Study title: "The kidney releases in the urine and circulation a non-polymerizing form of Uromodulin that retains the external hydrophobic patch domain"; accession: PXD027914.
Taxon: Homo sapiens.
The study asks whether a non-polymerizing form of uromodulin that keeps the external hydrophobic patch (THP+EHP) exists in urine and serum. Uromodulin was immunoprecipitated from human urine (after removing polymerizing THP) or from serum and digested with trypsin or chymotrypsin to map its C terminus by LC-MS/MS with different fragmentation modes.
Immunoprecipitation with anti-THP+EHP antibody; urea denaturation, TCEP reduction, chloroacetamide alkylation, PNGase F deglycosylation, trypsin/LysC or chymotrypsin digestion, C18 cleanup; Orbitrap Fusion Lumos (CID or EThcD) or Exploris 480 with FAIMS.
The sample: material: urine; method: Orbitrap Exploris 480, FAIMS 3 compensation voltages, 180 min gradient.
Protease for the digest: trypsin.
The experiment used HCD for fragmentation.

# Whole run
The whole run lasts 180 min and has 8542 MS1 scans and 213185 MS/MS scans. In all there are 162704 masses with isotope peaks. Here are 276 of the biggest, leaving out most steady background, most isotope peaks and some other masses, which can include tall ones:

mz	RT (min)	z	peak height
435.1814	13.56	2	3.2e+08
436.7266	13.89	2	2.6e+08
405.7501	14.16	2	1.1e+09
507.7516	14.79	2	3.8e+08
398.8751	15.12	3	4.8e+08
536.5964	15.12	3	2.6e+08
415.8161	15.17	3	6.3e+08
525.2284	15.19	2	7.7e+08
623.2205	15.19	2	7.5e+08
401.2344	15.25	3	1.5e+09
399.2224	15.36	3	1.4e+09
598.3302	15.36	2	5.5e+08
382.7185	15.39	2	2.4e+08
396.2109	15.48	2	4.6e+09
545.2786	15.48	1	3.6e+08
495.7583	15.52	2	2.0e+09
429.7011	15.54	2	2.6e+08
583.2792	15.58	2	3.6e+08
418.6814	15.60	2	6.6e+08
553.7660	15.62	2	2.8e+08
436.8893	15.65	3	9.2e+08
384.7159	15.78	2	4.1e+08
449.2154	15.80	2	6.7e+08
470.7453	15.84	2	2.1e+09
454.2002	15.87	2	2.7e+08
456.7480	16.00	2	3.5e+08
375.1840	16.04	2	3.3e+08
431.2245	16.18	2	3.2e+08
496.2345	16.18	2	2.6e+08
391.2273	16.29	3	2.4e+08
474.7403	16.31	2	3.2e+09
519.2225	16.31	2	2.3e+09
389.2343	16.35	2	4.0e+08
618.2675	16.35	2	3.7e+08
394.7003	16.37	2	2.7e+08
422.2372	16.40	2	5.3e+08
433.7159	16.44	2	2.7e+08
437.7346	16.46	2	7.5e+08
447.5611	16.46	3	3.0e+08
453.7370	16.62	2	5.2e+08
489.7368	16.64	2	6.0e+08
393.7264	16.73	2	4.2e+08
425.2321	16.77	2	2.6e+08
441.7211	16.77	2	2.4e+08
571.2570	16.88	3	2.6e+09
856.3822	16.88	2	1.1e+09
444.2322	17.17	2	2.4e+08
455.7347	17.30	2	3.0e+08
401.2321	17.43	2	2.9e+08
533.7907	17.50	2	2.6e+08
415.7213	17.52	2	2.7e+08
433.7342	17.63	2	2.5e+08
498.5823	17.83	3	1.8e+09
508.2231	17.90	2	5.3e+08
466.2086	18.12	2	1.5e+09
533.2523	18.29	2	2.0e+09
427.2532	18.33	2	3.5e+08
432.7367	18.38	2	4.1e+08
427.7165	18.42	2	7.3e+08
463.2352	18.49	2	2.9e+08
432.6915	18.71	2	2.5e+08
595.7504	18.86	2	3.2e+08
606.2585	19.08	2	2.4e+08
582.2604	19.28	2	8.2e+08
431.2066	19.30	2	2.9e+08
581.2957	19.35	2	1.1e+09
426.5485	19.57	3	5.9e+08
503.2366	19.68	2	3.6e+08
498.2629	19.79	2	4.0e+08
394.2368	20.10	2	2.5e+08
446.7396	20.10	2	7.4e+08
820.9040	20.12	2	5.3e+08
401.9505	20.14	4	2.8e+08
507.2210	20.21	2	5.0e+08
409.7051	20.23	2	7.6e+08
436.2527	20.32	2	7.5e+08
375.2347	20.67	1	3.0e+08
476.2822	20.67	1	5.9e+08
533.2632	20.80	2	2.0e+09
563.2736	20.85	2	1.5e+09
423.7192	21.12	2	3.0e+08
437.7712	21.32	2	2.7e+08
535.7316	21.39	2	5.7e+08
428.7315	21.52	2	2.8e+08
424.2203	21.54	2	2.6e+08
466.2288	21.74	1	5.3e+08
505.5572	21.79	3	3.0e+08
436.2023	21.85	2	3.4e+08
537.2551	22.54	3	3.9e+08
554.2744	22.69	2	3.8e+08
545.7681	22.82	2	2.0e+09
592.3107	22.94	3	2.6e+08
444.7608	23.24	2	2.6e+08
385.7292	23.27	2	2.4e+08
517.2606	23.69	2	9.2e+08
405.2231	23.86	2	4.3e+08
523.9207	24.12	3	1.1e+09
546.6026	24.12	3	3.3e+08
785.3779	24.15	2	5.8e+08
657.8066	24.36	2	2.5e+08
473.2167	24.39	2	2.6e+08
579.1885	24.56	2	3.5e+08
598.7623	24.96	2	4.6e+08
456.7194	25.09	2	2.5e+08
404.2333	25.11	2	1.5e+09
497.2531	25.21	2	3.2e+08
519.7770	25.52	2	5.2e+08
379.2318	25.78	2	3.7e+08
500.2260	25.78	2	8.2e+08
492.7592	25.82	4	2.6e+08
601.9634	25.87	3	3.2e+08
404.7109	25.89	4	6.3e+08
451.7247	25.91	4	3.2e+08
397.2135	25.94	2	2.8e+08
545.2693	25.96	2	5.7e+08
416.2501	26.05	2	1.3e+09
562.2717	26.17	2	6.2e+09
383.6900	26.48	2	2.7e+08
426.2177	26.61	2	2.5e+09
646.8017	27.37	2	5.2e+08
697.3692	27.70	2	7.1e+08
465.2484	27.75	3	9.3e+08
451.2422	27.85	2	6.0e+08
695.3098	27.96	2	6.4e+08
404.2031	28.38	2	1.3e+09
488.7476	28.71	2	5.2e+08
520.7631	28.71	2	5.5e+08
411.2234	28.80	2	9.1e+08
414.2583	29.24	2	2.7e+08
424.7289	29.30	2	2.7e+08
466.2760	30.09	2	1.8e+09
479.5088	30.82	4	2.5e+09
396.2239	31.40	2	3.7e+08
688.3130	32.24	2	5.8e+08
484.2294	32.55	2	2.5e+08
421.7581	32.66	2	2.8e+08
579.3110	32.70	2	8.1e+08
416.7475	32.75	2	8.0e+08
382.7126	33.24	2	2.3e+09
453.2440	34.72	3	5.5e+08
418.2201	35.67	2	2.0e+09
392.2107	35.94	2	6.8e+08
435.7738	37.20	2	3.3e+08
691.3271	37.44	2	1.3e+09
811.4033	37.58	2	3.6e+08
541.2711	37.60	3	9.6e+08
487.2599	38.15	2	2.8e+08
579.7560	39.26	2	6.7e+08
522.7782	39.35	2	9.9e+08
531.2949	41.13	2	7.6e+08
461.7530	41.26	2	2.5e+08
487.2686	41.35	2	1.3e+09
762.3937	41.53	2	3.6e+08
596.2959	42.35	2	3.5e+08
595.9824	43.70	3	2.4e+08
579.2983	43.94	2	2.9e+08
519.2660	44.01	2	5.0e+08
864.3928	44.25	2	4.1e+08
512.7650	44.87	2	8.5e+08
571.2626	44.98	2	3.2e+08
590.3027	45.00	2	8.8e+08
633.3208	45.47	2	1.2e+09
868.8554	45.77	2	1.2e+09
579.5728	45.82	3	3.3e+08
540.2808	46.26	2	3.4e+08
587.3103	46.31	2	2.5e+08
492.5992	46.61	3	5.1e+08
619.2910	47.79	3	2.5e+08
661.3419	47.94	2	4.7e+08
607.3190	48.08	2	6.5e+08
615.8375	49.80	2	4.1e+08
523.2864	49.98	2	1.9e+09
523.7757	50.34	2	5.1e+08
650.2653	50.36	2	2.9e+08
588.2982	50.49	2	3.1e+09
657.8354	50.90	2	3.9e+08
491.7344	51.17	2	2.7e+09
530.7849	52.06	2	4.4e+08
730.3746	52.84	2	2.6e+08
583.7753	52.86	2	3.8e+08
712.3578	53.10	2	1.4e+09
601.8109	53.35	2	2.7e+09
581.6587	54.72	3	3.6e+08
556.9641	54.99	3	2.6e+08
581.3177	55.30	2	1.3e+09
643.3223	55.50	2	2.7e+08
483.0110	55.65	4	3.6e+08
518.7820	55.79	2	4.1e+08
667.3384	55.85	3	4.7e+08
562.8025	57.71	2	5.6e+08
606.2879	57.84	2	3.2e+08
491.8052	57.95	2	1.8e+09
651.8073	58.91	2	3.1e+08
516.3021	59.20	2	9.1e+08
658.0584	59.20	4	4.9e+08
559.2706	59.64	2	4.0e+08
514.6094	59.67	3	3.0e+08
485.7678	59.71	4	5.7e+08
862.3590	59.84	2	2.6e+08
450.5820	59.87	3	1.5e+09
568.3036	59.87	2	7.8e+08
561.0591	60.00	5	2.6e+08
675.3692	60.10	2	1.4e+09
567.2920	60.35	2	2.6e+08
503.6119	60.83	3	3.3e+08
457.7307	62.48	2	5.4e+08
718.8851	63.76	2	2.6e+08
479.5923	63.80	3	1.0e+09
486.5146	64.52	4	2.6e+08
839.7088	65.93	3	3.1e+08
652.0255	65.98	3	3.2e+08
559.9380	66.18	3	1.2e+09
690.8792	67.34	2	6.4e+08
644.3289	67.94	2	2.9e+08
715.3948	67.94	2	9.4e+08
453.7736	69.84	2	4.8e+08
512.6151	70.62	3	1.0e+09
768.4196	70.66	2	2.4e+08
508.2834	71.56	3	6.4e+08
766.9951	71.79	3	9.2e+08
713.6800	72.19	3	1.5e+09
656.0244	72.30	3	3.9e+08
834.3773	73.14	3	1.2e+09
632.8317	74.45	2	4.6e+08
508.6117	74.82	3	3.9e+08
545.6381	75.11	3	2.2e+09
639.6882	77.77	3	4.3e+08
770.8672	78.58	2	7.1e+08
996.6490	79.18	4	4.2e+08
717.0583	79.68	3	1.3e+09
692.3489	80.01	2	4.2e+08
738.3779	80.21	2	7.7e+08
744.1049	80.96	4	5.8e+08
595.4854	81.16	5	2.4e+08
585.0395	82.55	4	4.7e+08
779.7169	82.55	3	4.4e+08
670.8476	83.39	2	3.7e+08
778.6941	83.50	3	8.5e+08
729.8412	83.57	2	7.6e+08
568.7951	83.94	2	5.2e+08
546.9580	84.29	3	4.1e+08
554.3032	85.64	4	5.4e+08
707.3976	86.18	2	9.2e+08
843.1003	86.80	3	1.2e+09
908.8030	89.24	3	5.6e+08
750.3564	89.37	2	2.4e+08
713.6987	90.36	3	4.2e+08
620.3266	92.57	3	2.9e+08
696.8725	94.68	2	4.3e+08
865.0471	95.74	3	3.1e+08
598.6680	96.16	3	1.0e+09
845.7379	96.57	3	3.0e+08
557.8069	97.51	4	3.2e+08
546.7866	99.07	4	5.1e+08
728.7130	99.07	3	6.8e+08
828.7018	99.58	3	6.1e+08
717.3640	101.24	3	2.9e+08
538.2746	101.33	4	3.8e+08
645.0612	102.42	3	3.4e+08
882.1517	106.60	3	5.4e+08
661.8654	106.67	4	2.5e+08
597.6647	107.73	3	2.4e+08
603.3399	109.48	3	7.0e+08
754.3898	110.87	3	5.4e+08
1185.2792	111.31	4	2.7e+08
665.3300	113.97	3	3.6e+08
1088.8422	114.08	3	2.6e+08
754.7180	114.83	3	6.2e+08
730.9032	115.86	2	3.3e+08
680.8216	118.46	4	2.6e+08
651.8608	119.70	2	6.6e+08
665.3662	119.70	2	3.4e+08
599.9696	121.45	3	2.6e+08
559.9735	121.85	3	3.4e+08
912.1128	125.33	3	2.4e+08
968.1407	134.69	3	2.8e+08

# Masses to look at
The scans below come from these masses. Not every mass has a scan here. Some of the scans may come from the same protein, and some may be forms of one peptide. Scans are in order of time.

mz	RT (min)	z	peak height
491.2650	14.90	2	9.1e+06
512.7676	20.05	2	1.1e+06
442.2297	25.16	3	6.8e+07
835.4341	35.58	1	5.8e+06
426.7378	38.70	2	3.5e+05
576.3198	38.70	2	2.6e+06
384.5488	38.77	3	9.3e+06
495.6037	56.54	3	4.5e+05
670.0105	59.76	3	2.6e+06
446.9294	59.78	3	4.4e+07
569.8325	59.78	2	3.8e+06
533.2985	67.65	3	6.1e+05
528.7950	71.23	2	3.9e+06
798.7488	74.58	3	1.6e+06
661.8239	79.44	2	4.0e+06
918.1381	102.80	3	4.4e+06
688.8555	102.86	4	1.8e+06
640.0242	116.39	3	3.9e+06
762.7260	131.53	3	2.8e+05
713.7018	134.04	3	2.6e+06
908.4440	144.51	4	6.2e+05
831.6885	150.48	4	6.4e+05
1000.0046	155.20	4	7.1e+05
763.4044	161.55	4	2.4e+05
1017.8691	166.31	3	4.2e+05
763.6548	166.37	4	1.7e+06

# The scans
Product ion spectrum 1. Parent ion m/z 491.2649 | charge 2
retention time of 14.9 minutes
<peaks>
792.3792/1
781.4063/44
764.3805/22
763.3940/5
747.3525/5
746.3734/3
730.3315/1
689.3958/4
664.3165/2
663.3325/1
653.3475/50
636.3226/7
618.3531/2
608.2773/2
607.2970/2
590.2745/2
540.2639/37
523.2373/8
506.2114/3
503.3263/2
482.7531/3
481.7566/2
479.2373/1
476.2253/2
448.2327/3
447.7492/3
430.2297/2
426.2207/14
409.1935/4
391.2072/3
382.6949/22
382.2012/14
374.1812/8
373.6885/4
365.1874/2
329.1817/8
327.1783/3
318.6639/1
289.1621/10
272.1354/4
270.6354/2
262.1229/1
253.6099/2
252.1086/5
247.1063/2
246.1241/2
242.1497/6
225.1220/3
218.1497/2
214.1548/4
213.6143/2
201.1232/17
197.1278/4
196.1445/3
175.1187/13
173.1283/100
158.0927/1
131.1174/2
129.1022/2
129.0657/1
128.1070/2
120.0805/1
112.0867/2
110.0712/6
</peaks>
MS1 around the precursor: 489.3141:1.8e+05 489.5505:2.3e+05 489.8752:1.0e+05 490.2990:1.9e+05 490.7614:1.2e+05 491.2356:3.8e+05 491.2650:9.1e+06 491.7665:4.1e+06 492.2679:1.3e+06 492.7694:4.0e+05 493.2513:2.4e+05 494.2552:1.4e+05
Putative peptide: SLQLNHNR (very strong, 99%)
Peaks accounted for: y1 175.1187 | y2 289.1621 | y3 426.2207 | y4 540.2639 | y4^2+ 270.6354 | y5 653.3475 | y5^2+ 327.1783 | y6 781.4063 | y6^2+ 391.2072 | y7^2+ 447.7492 | b2 201.1232 | b3 329.1817 | y1-NH3 158.0927 | y2-NH3 272.1354 | y3-NH3 409.1935 | y4-NH3 523.2373 | y4-NH3^2+ 262.1229 | y5-NH3 636.3226 | y5-NH3^2+ 318.6639 | y6-NH3 764.3805 | y6-NH3^2+ 382.6949 | a2 173.1283 | precursor-NH3^2+ 482.7531 | int LQ-CO 214.1548 | int LQ 242.1497 | int NH 252.1086 | int LNHN 479.2373 | H immonium 110.0712 | R-NH3 immonium 112.0867

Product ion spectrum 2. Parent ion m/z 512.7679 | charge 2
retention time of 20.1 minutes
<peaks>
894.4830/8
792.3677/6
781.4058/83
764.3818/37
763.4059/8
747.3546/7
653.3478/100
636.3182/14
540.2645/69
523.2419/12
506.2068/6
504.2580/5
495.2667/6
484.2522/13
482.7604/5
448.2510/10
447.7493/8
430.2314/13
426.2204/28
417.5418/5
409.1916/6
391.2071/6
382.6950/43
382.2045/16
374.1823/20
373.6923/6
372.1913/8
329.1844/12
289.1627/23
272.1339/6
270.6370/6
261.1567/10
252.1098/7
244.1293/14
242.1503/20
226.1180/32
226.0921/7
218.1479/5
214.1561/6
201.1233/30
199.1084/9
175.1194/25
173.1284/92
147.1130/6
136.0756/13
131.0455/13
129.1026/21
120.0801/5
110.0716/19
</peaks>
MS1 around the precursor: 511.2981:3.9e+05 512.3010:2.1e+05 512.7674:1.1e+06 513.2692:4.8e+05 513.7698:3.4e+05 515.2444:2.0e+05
Compared with scan 1, the neutral mass is about 43.01 Da heavier. Shared peaks include that scan's y2, y3, y4, y4^2+, y5, y6, y6^2+ and y7^2+. Moved by the same mass: that scan's b2 to 244.1293, b3 to 372.1913.
Putative peptide: [+43.0058]-SLQLNHNR (strong, 90%)
Peaks accounted for: y1 175.1194 | y2 289.1627 | y3 426.2204 | y4 540.2645 | y4^2+ 270.6370 | y5 653.3478 | y6 781.4058 | y6^2+ 391.2071 | y7 894.4830 | y7^2+ 447.7493 | b1 131.0455 | b2 244.1293 | b3 372.1913 | y2-NH3 272.1339 | y3-NH3 409.1916 | y4-NH3 523.2419 | y5-NH3 636.3182 | y6-NH3 764.3818 | y6-NH3^2+ 382.6950 | b2-H2O 226.1180 | precursor-NH3^2+ 504.2580 | int LQ-CO 214.1561 | int LQ 242.1503 | int NH 252.1098 | H immonium 110.0716

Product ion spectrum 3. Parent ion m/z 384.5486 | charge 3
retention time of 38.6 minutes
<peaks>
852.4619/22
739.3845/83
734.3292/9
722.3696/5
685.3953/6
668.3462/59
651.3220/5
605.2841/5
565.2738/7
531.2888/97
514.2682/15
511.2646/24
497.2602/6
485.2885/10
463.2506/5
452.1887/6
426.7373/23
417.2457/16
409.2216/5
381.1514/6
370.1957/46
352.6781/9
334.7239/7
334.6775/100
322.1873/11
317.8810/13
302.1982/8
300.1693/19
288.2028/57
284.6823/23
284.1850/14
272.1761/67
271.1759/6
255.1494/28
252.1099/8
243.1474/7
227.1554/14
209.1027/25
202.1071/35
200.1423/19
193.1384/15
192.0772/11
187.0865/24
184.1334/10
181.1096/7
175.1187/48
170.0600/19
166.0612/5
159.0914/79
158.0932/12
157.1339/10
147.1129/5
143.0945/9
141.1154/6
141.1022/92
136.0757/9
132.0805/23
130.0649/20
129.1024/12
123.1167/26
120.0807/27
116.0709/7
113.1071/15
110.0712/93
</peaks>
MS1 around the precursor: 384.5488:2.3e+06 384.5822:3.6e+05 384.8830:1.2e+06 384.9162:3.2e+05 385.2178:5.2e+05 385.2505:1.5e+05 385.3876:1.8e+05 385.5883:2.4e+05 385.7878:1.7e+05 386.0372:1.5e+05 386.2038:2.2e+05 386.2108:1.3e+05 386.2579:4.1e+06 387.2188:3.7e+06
Putative peptide: LWLAHNEIR (very strong, 99%)
Peaks accounted for: y1 175.1187 | y2 288.2028 | y3 417.2457 | y4 531.2888 | y5 668.3462 | y5^2+ 334.6775 | y6 739.3845 | y6^2+ 370.1957 | y7 852.4619 | y7^2+ 426.7373 | b2 300.1693 | y1-NH3 158.0932 | y2-NH3 271.1759 | y5-NH3 651.3220 | y8-NH3^2+ 511.2646 | a2 272.1761 | int AH-CO 181.1096 | int AH 209.1027 | int HN 252.1099 | int LAH 322.1873 | int HNE 381.1514 | int AHNE 452.1887 | H immonium 110.0712 | W immonium 159.0914

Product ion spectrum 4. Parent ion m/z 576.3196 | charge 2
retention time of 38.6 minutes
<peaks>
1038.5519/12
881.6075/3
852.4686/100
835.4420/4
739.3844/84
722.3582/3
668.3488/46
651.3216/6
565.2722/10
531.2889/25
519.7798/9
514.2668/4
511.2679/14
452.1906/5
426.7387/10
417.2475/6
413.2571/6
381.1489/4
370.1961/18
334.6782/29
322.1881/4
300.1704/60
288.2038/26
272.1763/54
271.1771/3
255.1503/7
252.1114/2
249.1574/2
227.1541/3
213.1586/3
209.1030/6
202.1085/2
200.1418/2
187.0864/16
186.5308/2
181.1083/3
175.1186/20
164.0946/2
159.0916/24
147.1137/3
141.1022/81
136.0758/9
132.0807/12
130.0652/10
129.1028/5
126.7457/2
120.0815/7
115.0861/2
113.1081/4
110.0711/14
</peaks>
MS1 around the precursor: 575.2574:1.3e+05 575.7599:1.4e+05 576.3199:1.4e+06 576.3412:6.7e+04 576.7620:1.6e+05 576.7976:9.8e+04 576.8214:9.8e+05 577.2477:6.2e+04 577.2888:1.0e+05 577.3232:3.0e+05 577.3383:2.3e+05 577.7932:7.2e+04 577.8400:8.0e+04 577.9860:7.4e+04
Same neutral mass as scan 3, at another charge and at about the same time. Recurring here: scan 3's y3, y4, y5, y5^2+, y6, y6^2+, y7 and y7^2+.
Putative peptide: LWLAHNEIR (very strong, 99%)
Peaks accounted for: y1 175.1186 | y2 288.2038 | y3 417.2475 | y4 531.2889 | y5 668.3488 | y5^2+ 334.6782 | y6 739.3844 | y6^2+ 370.1961 | y7 852.4686 | y7^2+ 426.7387 | y8 1038.5519 | y8^2+ 519.7798 | b2 300.1704 | b3 413.2571 | y2-NH3 271.1771 | y4-NH3 514.2668 | y5-NH3 651.3216 | y6-NH3 722.3582 | y7-NH3 835.4420 | y8-NH3^2+ 511.2679 | a2 272.1763 | int AH-CO 181.1083 | int AH 209.1030 | int HN 252.1114 | int LAH 322.1881 | int AHNE 452.1906 | H immonium 110.0711 | W immonium 159.0916

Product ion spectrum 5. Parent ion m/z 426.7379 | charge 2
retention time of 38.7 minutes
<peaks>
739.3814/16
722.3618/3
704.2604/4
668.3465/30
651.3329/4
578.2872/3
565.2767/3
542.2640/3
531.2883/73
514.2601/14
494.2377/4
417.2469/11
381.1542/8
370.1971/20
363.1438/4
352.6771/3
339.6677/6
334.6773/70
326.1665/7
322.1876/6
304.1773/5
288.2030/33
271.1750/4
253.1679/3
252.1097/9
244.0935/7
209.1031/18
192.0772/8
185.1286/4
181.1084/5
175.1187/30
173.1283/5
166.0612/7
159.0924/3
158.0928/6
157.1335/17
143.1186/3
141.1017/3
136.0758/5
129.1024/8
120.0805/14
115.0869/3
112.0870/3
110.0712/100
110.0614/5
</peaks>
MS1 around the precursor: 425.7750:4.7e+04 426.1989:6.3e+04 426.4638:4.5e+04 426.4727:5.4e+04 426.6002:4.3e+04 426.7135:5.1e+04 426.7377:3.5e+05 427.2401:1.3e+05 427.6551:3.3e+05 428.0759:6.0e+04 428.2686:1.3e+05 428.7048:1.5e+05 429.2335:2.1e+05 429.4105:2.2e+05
Relative to scan 3, this peptide measures about 299.16 Da lighter. Shared peaks include scan 3's y1, y2, y3, y4, y5, y5^2+, y6 and y6^2+.
Putative peptide: LAHNEIR (very strong, 99%)
Peaks accounted for: y1 175.1187 | y2 288.2030 | y3 417.2469 | y4 531.2883 | y5 668.3465 | y5^2+ 334.6773 | y6 739.3814 | y6^2+ 370.1971 | b2 185.1286 | b3 322.1876 | b5 565.2767 | y1-NH3 158.0928 | y2-NH3 271.1750 | y4-NH3 514.2601 | y5-NH3^2+ 326.1665 | y6-NH3 722.3618 | b3-H2O 304.1773 | a2 157.1335 | int AH-CO 181.1084 | int AH 209.1031 | int NE 244.0935 | int HN 252.1097 | int HNE-H2O 363.1438 | int HNE 381.1542 | int HNEI 494.2377 | H immonium 110.0712 | R-NH3 immonium 112.0870

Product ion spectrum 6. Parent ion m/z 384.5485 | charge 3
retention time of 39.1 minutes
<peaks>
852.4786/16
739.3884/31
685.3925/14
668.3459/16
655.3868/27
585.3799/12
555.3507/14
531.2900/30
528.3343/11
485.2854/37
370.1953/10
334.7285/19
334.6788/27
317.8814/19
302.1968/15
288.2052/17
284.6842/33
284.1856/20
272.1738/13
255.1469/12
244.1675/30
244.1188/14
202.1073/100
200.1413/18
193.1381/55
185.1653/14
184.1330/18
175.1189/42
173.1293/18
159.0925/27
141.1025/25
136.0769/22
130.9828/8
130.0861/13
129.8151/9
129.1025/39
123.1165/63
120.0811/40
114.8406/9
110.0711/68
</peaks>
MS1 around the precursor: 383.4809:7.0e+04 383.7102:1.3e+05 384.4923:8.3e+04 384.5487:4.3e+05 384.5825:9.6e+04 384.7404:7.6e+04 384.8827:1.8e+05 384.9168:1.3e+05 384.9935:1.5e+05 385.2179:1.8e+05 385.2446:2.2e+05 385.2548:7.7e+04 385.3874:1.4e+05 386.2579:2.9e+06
The same precursor as scan 3. Shared peaks include scan 3's y1, y2, y4, y5, y5^2+, y6, y6^2+ and y7.
Putative peptide: LWLAHNEIR (very strong, 99%)
Peaks accounted for: y1 175.1189 | y2 288.2052 | y4 531.2900 | y5 668.3459 | y5^2+ 334.6788 | y6 739.3884 | y6^2+ 370.1953 | y7 852.4786 | a2 272.1738 | H immonium 110.0711 | W immonium 159.0925

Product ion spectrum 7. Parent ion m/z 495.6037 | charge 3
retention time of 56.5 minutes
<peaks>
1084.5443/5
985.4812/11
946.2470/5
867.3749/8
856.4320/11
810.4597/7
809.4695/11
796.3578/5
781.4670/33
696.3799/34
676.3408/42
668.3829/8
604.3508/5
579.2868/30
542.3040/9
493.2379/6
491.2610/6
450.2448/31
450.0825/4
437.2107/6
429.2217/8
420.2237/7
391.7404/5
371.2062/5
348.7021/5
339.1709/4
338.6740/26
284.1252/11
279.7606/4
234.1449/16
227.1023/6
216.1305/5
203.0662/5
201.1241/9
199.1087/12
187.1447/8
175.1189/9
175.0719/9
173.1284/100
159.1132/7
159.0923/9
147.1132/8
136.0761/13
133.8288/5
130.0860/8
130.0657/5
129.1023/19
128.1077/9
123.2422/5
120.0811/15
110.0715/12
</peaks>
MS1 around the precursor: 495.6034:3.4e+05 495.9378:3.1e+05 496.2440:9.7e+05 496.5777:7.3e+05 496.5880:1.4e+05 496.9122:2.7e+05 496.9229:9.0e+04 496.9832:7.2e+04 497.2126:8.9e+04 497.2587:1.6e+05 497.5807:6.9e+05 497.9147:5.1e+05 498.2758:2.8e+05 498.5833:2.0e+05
Putative peptide: SANRLPGLPEGAFR (very strong, 99%)
Peaks accounted for: y1 175.1189 | y4 450.2448 | y5 579.2868 | y6 676.3408 | y6^2+ 338.6740 | b4 429.2217 | b5 542.3040 | b7 696.3799 | b8 809.4695 | a7 668.3829 | a8 781.4670 | int PEG 284.1252 | F immonium 120.0811

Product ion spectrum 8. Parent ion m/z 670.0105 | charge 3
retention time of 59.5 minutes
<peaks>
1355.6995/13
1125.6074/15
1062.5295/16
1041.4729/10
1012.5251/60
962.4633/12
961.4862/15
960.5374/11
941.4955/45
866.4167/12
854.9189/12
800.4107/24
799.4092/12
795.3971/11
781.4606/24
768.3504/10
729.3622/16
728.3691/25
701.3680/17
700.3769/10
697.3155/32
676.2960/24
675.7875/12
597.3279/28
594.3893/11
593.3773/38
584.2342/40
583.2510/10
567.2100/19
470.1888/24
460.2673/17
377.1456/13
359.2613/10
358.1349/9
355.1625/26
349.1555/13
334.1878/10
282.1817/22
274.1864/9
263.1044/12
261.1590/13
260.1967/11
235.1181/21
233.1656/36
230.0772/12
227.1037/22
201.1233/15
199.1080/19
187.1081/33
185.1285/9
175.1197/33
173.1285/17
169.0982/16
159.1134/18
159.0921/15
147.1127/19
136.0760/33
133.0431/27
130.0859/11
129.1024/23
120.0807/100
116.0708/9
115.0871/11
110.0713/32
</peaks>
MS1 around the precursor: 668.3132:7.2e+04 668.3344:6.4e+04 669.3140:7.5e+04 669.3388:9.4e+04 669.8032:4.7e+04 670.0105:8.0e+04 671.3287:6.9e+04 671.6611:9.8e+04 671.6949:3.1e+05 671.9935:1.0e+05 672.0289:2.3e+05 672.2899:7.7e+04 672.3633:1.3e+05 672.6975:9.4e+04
Putative peptide: VSIPEQDNIAC[+57.0215]TSPHVLK (very strong, 99%)
Peaks accounted for: y1 147.1127 | y2 260.1967 | y3 359.2613 | y5 593.3773 | y7 781.4606 | y8 941.4955 | y9 1012.5251 | y10 1125.6074 | y15^2+ 854.9189 | b2 187.1081 | y1-H2O 129.1024 | y1-NH3 130.0859 | b2-H2O 169.0982 | b3-H2O 282.1817 | a2 159.1134 | int PHV 334.1878 | int PEQ 355.1625 | int QDN 358.1349 | int PEQD 470.1888 | int PEQDN 584.2342 | int PEQDNI 697.3155 | H immonium 110.0713 | C(cam) immonium 133.0431

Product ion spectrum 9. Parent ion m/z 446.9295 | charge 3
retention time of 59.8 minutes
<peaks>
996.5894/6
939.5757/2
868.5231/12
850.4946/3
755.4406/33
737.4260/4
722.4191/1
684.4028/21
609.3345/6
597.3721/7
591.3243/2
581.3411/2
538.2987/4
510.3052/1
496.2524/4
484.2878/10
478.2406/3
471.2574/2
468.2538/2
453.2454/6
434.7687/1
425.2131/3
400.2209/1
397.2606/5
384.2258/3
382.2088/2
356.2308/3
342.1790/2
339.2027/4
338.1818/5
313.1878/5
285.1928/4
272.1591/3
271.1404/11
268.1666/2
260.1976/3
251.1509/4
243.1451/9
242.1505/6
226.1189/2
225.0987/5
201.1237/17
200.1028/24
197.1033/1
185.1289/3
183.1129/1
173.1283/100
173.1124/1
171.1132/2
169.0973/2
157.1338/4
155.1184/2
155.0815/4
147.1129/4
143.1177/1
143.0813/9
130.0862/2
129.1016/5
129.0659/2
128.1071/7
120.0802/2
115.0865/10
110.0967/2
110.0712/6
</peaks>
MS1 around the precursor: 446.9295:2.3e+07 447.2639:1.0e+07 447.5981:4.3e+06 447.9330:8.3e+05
Putative peptide: TVAAGALASLSHLK (very strong, 99%)
Peaks accounted for: y1 147.1129 | y2 260.1976 | y3 397.2606 | y4 484.2878 | y5 597.3721 | y6 684.4028 | y7 755.4406 | y8 868.5231 | y8^2+ 434.7687 | y9 939.5757 | y10 996.5894 | b2 201.1237 | b3 272.1591 | b5 400.2209 | b6 471.2574 | y1-H2O 129.1016 | y1-NH3 130.0862 | y7-H2O 737.4260 | b2-H2O 183.1129 | b5-H2O 382.2088 | b6-H2O 453.2454 | a2 173.1283 | int AA-CO 115.0865 | int AG 129.0659 | int AA 143.0813 | int VA-CO 143.1177 | int AL-CO 157.1338 | int VA 171.1132 | int AL 185.1289 | int SH-CO 197.1033 | int AAG 200.1028 | int SH 225.0987 | int VAA 242.1505 | int HL 251.1509 | int AAGA 271.1404 | int AGAL 313.1878 | int LSH 338.1818 | int SLSH 425.2131 | H immonium 110.0712

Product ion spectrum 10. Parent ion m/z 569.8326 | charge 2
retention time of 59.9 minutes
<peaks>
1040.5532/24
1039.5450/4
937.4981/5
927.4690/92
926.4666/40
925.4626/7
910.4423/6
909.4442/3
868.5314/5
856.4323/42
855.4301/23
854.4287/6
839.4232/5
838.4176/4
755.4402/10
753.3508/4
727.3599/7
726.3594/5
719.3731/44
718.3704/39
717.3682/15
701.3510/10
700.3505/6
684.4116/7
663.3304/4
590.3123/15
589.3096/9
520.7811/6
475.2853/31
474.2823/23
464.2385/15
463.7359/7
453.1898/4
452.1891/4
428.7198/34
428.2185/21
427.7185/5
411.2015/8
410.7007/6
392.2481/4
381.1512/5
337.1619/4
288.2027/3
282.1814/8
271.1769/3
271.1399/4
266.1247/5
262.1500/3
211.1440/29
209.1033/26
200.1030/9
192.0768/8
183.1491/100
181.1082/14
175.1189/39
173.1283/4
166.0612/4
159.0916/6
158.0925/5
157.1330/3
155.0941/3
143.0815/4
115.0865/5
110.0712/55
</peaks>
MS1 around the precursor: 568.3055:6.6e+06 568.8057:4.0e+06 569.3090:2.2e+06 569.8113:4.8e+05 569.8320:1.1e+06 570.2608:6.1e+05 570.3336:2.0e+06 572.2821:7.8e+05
Putative peptide: AAGALASLSHLK (weak, 40%)
Peaks accounted for: y7 755.4402 | y8 868.5314 | b2 143.0815 | b3 200.1030 | b4 271.1399 | a2 115.0865 | H immonium 110.0712

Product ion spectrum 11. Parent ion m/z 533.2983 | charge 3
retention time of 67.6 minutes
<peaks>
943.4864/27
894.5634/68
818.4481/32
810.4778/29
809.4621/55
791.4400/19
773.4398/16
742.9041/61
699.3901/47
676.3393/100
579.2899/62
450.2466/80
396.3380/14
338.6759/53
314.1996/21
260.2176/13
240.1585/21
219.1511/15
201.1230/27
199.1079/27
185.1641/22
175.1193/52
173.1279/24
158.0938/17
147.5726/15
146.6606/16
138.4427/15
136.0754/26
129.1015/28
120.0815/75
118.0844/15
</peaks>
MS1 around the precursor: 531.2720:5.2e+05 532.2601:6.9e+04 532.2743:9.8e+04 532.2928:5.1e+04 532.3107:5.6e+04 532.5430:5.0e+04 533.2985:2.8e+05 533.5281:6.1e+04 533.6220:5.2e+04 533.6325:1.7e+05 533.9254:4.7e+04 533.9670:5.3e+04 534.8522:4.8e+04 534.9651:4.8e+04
Against scan 7, the neutral mass is about 113.08 Da heavier. Shared peaks include that scan's y1, y4, y5, y6 and y6^2+. Moved by the same mass: scan 7's b7 to 809.4621 (b8 here).
Putative peptide: LSANRLPGLPEGAFR (very strong, 99%)
Peaks accounted for: y1 175.1193 | y4 450.2466 | y5 579.2899 | y6 676.3393 | y6^2+ 338.6759 | y9 943.4864 | y13^2+ 699.3901 | y14^2+ 742.9041 | b2 201.1230 | b8 809.4621 | y1-NH3 158.0938 | b8-H2O 791.4400 | a2 173.1279 | F immonium 120.0815

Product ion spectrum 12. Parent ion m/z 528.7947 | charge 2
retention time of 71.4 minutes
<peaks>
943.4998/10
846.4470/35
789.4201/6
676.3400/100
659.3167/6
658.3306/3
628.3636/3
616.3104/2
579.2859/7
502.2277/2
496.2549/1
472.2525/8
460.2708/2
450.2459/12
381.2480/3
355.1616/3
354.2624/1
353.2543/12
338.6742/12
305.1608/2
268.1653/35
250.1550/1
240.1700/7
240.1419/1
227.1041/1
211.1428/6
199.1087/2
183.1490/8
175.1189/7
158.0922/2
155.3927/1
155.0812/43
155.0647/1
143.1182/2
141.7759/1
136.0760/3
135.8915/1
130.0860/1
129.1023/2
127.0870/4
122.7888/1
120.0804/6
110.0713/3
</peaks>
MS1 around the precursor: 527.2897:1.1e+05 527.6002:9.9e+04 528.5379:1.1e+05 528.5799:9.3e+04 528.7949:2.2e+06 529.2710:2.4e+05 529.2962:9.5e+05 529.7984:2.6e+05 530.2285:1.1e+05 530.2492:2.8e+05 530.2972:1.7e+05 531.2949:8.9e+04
Compared with scan 7, the neutral mass is about 428.21 Da lighter. The peaks in common include that scan's y1, y4, y5, y6 and y6^2+. Shifted by that mass: scan 7's b7 to 268.1653 (b3 here), b8 to 381.2480 (b4 here).
Putative peptide: LPGLPEGAFR (very strong, 99%)
Peaks accounted for: y1 175.1189 | y4 450.2459 | y5 579.2859 | y6 676.3400 | y6^2+ 338.6742 | y7 789.4201 | y8 846.4470 | y9 943.4998 | y9^2+ 472.2525 | b2 211.1428 | b3 268.1653 | b4 381.2480 | y1-NH3 158.0922 | y2-NH3 305.1608 | y6-H2O 658.3306 | y6-NH3 659.3167 | b3-H2O 250.1550 | a2 183.1490 | a3 240.1700 | a4 353.2543 | int PG-CO 127.0870 | int PG 155.0812 | int PE-CO 199.1087 | int PE 227.1041 | int PEGA 355.1616 | int PEGAF 502.2277 | F immonium 120.0804

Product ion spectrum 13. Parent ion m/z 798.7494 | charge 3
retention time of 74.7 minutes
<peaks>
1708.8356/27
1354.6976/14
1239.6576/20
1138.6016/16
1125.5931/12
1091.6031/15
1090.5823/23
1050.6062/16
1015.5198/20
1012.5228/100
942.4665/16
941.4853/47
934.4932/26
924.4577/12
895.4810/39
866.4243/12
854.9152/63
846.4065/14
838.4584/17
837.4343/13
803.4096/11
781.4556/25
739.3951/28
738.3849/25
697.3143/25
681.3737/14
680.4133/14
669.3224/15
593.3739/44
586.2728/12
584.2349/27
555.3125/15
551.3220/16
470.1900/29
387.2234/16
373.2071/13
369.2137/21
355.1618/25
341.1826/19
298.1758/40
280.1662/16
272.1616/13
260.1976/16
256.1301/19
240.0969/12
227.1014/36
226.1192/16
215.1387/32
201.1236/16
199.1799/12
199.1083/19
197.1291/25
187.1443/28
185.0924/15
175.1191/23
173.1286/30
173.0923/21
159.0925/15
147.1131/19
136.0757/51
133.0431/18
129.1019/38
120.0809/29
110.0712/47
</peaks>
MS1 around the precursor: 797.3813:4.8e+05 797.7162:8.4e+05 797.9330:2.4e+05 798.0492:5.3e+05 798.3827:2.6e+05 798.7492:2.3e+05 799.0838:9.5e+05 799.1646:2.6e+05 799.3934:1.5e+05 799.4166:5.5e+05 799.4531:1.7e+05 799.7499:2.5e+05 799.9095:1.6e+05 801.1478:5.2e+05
Relative to scan 8, the neutral mass is about 386.22 Da heavier. Recurring here: scan 8's y1, y2, y5, y7, y8, y9, y10 and y15^2+.
Putative peptide: LTTAVSIPEQDNIAC[+57.0215]TSPHVLK (very strong, 99%)
Peaks accounted for: y1 147.1131 | y2 260.1976 | y5 593.3739 | y6 680.4133 | y7 781.4556 | y8 941.4853 | y9 1012.5228 | y10 1125.5931 | y11 1239.6576 | y12 1354.6976 | y15 1708.8356 | y15^2+ 854.9152 | b2 215.1387 | b4 387.2234 | y1-H2O 129.1019 | y8-NH3 924.4577 | y12-NH3^2+ 669.3224 | y15-NH3^2+ 846.4065 | b2-H2O 197.1291 | b3-H2O 298.1758 | b4-H2O 369.2137 | b6-H2O 555.3125 | a2 187.1443 | int TA 173.0923 | int SI-CO 173.1286 | int SP 185.0924 | int PE-CO 199.1083 | int SI 201.1236 | int PE 227.1014 | int TAV 272.1616 | int PEQ 355.1618 | int TTAV 373.2071 | int PEQD 470.1900 | int PEQDNI 697.3143 | H immonium 110.0712 | C(cam) immonium 133.0431

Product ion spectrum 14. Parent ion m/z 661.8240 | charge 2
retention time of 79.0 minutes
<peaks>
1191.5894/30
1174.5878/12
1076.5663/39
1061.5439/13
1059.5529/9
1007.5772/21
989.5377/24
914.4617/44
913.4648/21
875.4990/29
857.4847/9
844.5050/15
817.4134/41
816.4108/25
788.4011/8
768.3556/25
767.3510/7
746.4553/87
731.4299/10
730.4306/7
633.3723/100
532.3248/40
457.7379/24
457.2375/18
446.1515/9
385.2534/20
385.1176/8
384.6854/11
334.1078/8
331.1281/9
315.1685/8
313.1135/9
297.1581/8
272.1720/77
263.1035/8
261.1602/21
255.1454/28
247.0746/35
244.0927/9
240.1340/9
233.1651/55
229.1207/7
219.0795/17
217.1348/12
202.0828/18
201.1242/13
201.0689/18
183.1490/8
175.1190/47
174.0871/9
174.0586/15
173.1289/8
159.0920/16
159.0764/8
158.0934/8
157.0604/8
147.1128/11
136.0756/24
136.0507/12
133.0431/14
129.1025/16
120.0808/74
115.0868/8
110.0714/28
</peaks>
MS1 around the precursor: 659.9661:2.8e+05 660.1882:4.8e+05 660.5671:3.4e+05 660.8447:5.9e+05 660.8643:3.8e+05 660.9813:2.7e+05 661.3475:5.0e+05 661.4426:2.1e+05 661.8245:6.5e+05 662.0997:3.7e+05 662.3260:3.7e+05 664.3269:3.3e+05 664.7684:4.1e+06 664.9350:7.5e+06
Putative peptide: MDSNELTFIPR (very strong, 99%)
Peaks accounted for: y1 175.1190 | y2 272.1720 | y3 385.2534 | y4 532.3248 | y5 633.3723 | y6 746.4553 | y7 875.4990 | y8 989.5377 | y9 1076.5663 | b2 247.0746 | b3 334.1078 | y1-NH3 158.0934 | y2-NH3 255.1454 | y7-H2O 857.4847 | y9-NH3 1059.5529 | a2 219.0795 | int SN-CO 174.0871 | int SN 202.0828 | int FI-CO 233.1651 | int NE 244.0927 | int FI 261.1602 | int DSNE 446.1515 | F immonium 120.0808

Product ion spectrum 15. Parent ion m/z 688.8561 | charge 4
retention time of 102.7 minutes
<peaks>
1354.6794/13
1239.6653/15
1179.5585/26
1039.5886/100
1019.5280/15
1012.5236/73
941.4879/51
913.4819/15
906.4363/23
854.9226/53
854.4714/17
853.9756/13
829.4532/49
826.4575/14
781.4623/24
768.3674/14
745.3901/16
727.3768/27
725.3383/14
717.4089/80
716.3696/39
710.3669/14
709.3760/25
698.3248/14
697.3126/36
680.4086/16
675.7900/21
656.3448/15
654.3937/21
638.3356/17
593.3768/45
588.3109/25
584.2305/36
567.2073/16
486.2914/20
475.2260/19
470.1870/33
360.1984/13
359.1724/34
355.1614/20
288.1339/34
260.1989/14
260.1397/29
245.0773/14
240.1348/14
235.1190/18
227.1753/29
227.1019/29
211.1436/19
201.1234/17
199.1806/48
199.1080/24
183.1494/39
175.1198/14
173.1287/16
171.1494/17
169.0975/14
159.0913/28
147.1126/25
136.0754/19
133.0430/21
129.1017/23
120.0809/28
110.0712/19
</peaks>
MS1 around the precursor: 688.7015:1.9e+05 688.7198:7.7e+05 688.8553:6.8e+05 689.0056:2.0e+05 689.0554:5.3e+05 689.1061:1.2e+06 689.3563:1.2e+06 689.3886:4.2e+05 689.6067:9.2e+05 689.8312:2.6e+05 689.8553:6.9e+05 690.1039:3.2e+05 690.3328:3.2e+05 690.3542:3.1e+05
Relative to scan 13, this peptide measures about 358.17 Da heavier. Recurring here: that scan's y5, y6, y7, y8, y9, y11, y12 and y15^2+. Shifted by that mass: that scan's b4 to 745.3901 (b7 here).
Putative peptide: TWALTTAVSIPEQDNIAC[+57.0215]TSPHVLK (very strong, 99%)
Peaks accounted for: y1 147.1126 | y2 260.1989 | y5 593.3768 | y6 680.4086 | y7 781.4623 | y8 941.4879 | y9 1012.5236 | y11 1239.6653 | y12 1354.6794 | y15^2+ 854.9226 | y20^3+ 727.3768 | b2 288.1339 | b3 359.1724 | b7 745.3901 | y1-H2O 129.1017 | b6-H2O 656.3448 | b8-H2O 826.4575 | b9-H2O 913.4819 | a2 260.1397 | int PEQ 355.1614 | int PEQD 470.1870 | int PEQDN 584.2305 | int PEQDNI 697.3126 | H immonium 110.0712 | C(cam) immonium 133.0430 | W immonium 159.0913
Another precursor seems to contribute: IIAATIENAQPILQIDNAR, 3+, precursor 688.72. Ions: y1 175.1198 | b2 227.1753 | y3 360.1984 | y4 475.2260 | y5 588.3109 | y6 716.3696 | y7 829.4532 | y9 1039.5886

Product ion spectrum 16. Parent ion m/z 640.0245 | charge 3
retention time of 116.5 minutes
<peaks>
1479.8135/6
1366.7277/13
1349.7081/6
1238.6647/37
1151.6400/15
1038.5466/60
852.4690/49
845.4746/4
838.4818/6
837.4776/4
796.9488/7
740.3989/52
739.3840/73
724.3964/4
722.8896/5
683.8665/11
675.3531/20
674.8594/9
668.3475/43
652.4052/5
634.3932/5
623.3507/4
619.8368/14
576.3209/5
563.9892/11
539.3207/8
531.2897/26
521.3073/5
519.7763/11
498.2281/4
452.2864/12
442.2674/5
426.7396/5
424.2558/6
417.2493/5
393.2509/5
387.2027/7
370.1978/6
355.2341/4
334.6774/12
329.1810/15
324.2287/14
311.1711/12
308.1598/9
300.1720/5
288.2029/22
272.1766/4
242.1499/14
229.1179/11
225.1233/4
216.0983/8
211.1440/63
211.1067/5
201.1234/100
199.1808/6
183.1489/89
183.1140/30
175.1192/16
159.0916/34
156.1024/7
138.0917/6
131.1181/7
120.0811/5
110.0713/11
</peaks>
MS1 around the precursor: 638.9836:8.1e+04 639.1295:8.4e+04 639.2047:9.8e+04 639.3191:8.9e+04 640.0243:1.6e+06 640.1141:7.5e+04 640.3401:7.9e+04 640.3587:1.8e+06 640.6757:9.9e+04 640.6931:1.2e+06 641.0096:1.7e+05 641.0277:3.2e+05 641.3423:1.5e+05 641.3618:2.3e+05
Relative to scan 4, this peptide measures about 766.43 Da heavier. Shared peaks include scan 4's y5, y5^2+, y6, y6^2+, y7, y7^2+, y8 and y8^2+.
Putative peptide: EVPLLQSLWLAHNEIR (very strong, 99%)
Peaks accounted for: y1 175.1192 | y2 288.2029 | y3 417.2493 | y4 531.2897 | y5 668.3475 | y5^2+ 334.6774 | y6 739.3840 | y6^2+ 370.1978 | y7 852.4690 | y7^2+ 426.7396 | y8 1038.5466 | y8^2+ 519.7763 | y9 1151.6400 | y9^2+ 576.3209 | y10 1238.6647 | y10^2+ 619.8368 | y11 1366.7277 | y11^2+ 683.8665 | y12 1479.8135 | y12^2+ 740.3989 | y13^2+ 796.9488 | y14^2+ 845.4746 | y14^3+ 563.9892 | b2 229.1179 | y11-NH3 1349.7081 | y11-H2O^2+ 674.8594 | y11-NH3^2+ 675.3531 | b2-H2O 211.1067 | b3-H2O 308.1598 | a2 201.1234 | int PL-CO 183.1489 | int PL 211.1440 | int QS 216.0983 | int LQ 242.1499 | int LW-CO 272.1766 | int LW 300.1720 | int LQS-H2O 311.1711 | int PLL 324.2287 | int LQS 329.1810 | int LLQ 355.2341 | int SLW 387.2027 | int LLQS 442.2674 | int PLLQ 452.2864 | int PLLQS 539.3207 | int PLLQSL 652.4052 | H immonium 110.0713 | W immonium 159.0916

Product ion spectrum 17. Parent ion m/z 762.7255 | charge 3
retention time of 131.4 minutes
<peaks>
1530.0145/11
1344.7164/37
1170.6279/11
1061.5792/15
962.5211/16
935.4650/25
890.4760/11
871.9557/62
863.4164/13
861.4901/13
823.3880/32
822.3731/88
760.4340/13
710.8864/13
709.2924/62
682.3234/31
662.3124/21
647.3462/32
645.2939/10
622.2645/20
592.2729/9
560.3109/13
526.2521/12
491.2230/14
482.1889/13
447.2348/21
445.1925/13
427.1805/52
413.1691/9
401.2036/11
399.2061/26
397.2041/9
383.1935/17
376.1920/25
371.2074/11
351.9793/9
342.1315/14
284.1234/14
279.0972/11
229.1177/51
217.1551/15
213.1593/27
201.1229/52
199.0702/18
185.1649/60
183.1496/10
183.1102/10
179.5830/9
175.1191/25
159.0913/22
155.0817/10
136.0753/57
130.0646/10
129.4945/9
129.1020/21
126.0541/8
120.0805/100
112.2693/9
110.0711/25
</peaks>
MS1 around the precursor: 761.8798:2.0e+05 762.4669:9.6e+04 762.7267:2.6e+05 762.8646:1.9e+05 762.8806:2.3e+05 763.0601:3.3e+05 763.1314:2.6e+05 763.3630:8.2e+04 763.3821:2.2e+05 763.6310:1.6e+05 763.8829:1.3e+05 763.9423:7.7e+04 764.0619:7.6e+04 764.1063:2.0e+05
Putative peptide: DLESVPPGFPAN[+0.9840]VTTLSLSANR (strong, 90%)
Peaks accounted for: y1 175.1191 | y4 447.2348 | y5 560.3109 | y6 647.3462 | y7 760.4340 | y8 861.4901 | y9 962.5211 | y10 1061.5792 | y13 1344.7164 | y17^2+ 871.9557 | b2 229.1177 | b4 445.1925 | b4-H2O 427.1805 | b5-H2O 526.2521 | a2 201.1229 | int PAN[+0.9840] 284.1234 | int PAN[+0.9840]V 383.1935 | F immonium 120.0805

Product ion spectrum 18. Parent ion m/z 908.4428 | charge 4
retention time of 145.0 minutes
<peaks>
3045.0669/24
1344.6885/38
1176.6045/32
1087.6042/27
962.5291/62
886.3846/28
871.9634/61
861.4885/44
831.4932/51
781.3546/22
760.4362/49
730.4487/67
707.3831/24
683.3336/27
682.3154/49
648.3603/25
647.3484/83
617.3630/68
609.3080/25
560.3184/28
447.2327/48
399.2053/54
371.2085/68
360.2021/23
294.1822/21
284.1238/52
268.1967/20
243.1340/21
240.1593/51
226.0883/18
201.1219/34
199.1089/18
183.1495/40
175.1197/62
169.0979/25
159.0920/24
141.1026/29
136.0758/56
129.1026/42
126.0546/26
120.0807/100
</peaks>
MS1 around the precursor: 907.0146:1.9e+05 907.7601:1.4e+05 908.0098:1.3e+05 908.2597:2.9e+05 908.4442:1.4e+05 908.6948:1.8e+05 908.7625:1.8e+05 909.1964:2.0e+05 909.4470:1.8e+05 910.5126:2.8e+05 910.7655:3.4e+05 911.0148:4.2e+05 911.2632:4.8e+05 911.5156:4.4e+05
Relative to scan 17, the neutral mass is about 1344.59 Da heavier. The peaks in common include that scan's y1, y4, y5, y6, y7, y8, y9 and y17^2+.
Putative peptide: YGFQIADC[+57.0215]AYRDLESVPPGFPAN[+0.9840]VTTLSLSANR (moderate, 75%)
Peaks accounted for: y1 175.1197 | y3 360.2021 | y4 447.2327 | y5 560.3184 | y6 647.3484 | y7 760.4362 | y8 861.4885 | y9 962.5291 | y17^2+ 871.9634 | b5 609.3080 | b15-H2O^2+ 886.3846 | int PA-CO 141.1026 | int PA 169.0979 | int LE 243.1340 | int PAN[+0.9840] 284.1238 | int VPP 294.1822 | int PPGF 399.2053 | F immonium 120.0807 | Y immonium 136.0758

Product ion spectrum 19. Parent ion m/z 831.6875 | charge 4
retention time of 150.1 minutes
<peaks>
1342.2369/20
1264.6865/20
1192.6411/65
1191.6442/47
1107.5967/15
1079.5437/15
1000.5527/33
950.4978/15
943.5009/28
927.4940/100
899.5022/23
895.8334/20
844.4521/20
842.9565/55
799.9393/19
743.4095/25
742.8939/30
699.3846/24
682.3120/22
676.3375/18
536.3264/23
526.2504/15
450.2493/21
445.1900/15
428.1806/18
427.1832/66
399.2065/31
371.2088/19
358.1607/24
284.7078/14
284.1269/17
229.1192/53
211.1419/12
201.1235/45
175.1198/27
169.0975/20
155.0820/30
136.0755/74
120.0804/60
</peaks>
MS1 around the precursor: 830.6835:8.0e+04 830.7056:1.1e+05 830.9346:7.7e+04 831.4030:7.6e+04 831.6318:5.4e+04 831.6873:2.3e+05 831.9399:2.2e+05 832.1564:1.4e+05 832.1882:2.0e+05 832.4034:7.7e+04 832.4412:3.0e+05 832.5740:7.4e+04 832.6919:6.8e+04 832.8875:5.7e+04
Compared with scan 17, the neutral mass is about 1037.57 Da heavier. Shared peaks include scan 17's b2, b4 and y1.
Putative peptide: DLESVPPGFPAN[+0.9840]VTTLSLSANRLPGLPEGAFR (strong, 95%)
Peaks accounted for: y1 175.1198 | y4 450.2493 | y6 676.3375 | y9 943.5009 | y13^2+ 699.3846 | y14^2+ 742.8939 | y16^2+ 842.9565 | y17^2+ 899.5022 | y19^2+ 1000.5527 | y21^2+ 1107.5967 | y23^2+ 1191.6442 | y26^2+ 1342.2369 | y27^3+ 927.4940 | b2 229.1192 | b3 358.1607 | b4 445.1900 | b4-H2O 427.1832 | b5-H2O 526.2504 | a2 201.1235 | int PG 155.0820 | int PA 169.0975 | int LP 211.1419 | F immonium 120.0804

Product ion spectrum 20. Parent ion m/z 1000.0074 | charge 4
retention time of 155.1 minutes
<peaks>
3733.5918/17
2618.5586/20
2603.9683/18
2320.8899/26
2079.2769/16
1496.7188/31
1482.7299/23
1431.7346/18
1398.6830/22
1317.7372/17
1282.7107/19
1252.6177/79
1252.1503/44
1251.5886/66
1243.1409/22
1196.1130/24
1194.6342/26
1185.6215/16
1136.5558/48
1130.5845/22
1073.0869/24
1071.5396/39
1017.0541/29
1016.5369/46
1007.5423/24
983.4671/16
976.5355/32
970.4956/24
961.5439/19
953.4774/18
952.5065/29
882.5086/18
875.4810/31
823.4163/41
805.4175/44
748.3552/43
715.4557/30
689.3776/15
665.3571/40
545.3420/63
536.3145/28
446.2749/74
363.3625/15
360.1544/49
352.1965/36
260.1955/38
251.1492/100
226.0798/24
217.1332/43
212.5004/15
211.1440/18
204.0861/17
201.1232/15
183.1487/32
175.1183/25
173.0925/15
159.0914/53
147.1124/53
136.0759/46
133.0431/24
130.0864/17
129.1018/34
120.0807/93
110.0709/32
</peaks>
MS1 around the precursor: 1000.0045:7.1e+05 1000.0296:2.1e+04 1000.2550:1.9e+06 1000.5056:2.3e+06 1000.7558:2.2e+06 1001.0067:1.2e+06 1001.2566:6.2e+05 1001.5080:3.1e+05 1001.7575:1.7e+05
Putative peptide: LHTLAEGTFTPLTALSHLQINENPFDC[+57.0215]TC[+57.0215]GIVWLK (very strong, 99%)
Peaks accounted for: y1 147.1124 | y2 260.1955 | y3 446.2749 | y4 545.3420 | y6 715.4557 | y7 875.4810 | y8 976.5355 | y9 1136.5558 | y10 1251.5886 | y12^2+ 748.3552 | y16^2+ 983.4671 | b2 251.1492 | b3 352.1965 | b5 536.3145 | b6 665.3571 | b8 823.4163 | b9 970.4956 | b10 1071.5396 | b18^2+ 952.5065 | b19^2+ 1016.5369 | b20^2+ 1073.0869 | b22^2+ 1194.6342 | y1-H2O 129.1018 | y1-NH3 130.0864 | b8-H2O 805.4175 | b19-H2O^2+ 1007.5423 | b22-H2O^2+ 1185.6215 | b23-NH3^2+ 1243.1409 | int TA 173.0925 | int PL-CO 183.1487 | int LS 201.1232 | int PL 211.1440 | int PFD 360.1544 | H immonium 110.0709 | F immonium 120.0807 | C(cam) immonium 133.0431 | W immonium 159.0914

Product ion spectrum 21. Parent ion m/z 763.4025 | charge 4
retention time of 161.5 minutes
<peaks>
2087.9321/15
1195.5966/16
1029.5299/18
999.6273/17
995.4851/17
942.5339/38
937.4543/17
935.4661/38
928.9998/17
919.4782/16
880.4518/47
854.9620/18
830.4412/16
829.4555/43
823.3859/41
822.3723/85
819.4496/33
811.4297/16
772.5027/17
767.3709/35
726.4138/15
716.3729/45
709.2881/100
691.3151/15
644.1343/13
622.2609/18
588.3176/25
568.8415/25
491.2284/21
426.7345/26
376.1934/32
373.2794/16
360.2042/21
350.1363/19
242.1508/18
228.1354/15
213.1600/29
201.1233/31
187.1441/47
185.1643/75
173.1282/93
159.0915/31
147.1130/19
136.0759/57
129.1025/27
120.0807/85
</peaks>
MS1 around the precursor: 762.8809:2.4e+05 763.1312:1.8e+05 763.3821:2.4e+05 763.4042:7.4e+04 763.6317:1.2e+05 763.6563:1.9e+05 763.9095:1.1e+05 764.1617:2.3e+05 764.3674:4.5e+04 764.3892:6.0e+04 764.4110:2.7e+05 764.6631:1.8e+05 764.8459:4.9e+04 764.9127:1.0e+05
Putative peptide: SLDLSHNLISDFAWSDLHNLSALQLLK (very strong, 99%)
Peaks accounted for: y1 147.1130 | y3 373.2794 | y3^2+ 187.1441 | y7 772.5027 | y9 999.6273 | y10^2+ 568.8415 | y13^2+ 726.4138 | y14^2+ 819.4496 | y15^2+ 854.9620 | y18^2+ 1029.5299 | b2 201.1233 | b7 767.3709 | b8 880.4518 | b11 1195.5966 | y1-H2O 129.1025 | a2 173.1282 | int SDF 350.1363 | F immonium 120.0807 | W immonium 159.0915
Another precursor seems to contribute: VLYDAEISQIHQSVTDTNVILSMDNSR, 4+, precursor 762.88. Ions: b2 213.1600 | y3 376.1934 | y5 622.2609 | y6 709.2881 | y7 822.3723 | y8 935.4661

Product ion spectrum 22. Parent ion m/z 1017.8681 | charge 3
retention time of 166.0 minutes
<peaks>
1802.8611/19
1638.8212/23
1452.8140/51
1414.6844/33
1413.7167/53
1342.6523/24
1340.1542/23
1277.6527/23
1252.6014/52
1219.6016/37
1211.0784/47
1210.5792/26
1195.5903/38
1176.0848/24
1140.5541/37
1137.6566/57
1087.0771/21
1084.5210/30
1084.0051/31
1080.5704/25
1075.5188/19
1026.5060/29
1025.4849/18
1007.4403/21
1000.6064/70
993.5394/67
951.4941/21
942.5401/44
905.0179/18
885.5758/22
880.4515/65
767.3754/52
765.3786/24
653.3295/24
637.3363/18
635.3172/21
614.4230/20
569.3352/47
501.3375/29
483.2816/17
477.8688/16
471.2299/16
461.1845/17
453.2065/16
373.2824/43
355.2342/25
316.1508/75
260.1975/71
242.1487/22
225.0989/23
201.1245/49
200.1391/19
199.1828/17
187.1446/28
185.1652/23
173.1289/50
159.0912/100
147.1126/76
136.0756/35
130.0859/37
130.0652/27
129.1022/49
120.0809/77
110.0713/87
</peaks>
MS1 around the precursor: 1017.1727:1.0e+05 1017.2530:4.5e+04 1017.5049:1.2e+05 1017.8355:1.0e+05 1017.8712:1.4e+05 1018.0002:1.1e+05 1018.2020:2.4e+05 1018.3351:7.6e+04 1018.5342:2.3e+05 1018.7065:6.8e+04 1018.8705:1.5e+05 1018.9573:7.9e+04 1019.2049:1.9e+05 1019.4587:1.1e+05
Against scan 21, this peptide measures about 1.00 Da heavier. The peaks in common include that scan's b2, b7, b8, b11, y1, y3 and y3^2+. Shifted by that mass, divided by the ion's charge: scan 21's y9 to 1000.6064, y10^2+ to 569.3352.
Putative peptide: SLDLSHNLISDFAWSDLHN[+0.9840]LSALQLLK (very strong, 99%)
Peaks accounted for: y1 147.1126 | y2 260.1975 | y3 373.2824 | y3^2+ 187.1446 | y4 501.3375 | y5 614.4230 | y8 885.5758 | y9 1000.6064 | y10 1137.6566 | y10^2+ 569.3352 | y13 1452.8140 | b2 201.1245 | b3 316.1508 | b6 653.3295 | b7 767.3754 | b8 880.4515 | b9 993.5394 | b10 1080.5704 | b11 1195.5903 | b12 1342.6523 | b13 1413.7167 | b18^2+ 1026.5060 | b19^2+ 1084.0051 | b20^2+ 1140.5541 | b22^2+ 1219.6016 | b24^2+ 1340.1542 | y1-H2O 129.1022 | y1-NH3 130.0859 | b6-H2O 635.3172 | b22-H2O^2+ 1210.5792 | b22-NH3^2+ 1211.0784 | a2 173.1289 | int SH 225.0989 | int LQ 242.1487 | int LQL 355.2342 | H immonium 110.0713 | F immonium 120.0809 | W immonium 159.0912

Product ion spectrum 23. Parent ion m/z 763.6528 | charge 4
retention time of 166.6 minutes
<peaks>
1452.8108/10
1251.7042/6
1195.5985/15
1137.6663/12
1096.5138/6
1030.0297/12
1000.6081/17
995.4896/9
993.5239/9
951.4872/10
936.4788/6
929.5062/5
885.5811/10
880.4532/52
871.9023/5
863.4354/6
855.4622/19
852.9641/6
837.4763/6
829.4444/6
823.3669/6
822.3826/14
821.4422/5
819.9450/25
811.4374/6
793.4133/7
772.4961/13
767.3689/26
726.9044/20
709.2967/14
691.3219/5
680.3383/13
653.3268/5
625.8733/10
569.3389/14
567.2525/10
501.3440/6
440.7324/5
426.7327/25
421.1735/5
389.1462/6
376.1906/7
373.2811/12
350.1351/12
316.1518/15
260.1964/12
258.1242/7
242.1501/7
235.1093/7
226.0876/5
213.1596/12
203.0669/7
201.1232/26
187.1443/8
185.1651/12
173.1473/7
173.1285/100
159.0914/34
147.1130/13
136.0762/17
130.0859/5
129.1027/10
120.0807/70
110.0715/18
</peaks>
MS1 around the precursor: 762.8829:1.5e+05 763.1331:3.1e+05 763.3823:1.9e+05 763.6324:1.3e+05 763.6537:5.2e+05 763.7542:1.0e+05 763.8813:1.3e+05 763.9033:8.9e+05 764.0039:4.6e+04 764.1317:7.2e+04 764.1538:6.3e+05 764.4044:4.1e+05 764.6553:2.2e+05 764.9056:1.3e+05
Same neutral mass as scan 22, in a different charge state. Recurring here: that scan's y3, y3^2+, y4, y8, y9, y10, y10^2+ and y13.
Putative peptide: SLDLSHNLISDFAWSDLHN[+0.9840]LSALQLLK (very strong, 99%)
Peaks accounted for: y1 147.1130 | y2 260.1964 | y3 373.2811 | y3^2+ 187.1443 | y4 501.3440 | y7 772.4961 | y8 885.5811 | y9 1000.6081 | y10 1137.6663 | y10^2+ 569.3389 | y11^2+ 625.8733 | y13 1452.8108 | y13^2+ 726.9044 | y14^2+ 819.9450 | y15^2+ 855.4622 | y18^2+ 1030.0297 | b2 201.1232 | b3 316.1518 | b6 653.3268 | b7 767.3689 | b8 880.4532 | b8^2+ 440.7324 | b9 993.5239 | b11 1195.5985 | y1-H2O 129.1027 | y1-NH3 130.0859 | y14-NH3^2+ 811.4374 | b8-NH3 863.4354 | a2 173.1285 | int SD 203.0669 | int LQ 242.1501 | int AW 258.1242 | int SDF 350.1351 | int WSD 389.1462 | int SDFA 421.1735 | H immonium 110.0715 | F immonium 120.0807 | W immonium 159.0914

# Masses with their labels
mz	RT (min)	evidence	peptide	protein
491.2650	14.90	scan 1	SLQLNHNR	ISLR
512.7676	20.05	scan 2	[+43.0058]-SLQLNHNR	ISLR
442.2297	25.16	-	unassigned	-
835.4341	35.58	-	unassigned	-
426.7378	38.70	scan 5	LAHNEIR	ISLR
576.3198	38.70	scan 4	LWLAHNEIR	ISLR
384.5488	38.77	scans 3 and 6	LWLAHNEIR	ISLR
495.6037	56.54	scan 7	SANRLPGLPEGAFR	ISLR
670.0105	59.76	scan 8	VSIPEQDNIAC[+57.0215]TSPHVLK	ISLR
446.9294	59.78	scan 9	TVAAGALASLSHLK	ISLR
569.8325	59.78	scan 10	AAGALASLSHLK (only a guess)	ISLR, if the peptide is right
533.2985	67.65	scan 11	LSANRLPGLPEGAFR	ISLR
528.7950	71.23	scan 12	LPGLPEGAFR	ISLR
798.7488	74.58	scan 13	LTTAVSIPEQDNIAC[+57.0215]TSPHVLK	ISLR
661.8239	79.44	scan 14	MDSNELTFIPR	ISLR
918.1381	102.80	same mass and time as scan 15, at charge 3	TWALTTAVSIPEQDNIAC[+57.0215]TSPHVLK	ISLR
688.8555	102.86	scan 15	TWALTTAVSIPEQDNIAC[+57.0215]TSPHVLK	ISLR
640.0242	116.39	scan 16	EVPLLQSLWLAHNEIR	ISLR
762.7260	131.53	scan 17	DLESVPPGFPAN[+0.9840]VTTLSLSANR	ISLR
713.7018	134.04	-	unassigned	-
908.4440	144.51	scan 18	YGFQIADC[+57.0215]AYRDLESVPPGFPAN[+0.9840]VTTLSLSANR (uncertain)	ISLR, if the peptide is right
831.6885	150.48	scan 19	DLESVPPGFPAN[+0.9840]VTTLSLSANRLPGLPEGAFR	ISLR
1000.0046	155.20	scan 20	LHTLAEGTFTPLTALSHLQINENPFDC[+57.0215]TC[+57.0215]GIVWLK	ISLR
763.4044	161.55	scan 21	SLDLSHNLISDFAWSDLHNLSALQLLK	ISLR
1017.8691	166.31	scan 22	SLDLSHNLISDFAWSDLHN[+0.9840]LSALQLLK	ISLR
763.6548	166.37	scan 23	SLDLSHNLISDFAWSDLHN[+0.9840]LSALQLLK	ISLR

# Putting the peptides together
- Scans 1, 2, 3, 4, 5, 6, 7, 8, 9, 11, 12, 13, 14, 15, 16, 17, 19, 20, 21, 22 and 23: 16 peptides of Immunoglobulin superfamily containing leucine-rich repeat protein (ISLR, O14498). These scans cover residues 40-139 and 150-217 of its 428 residues. Scans 10 and 18 may belong here too.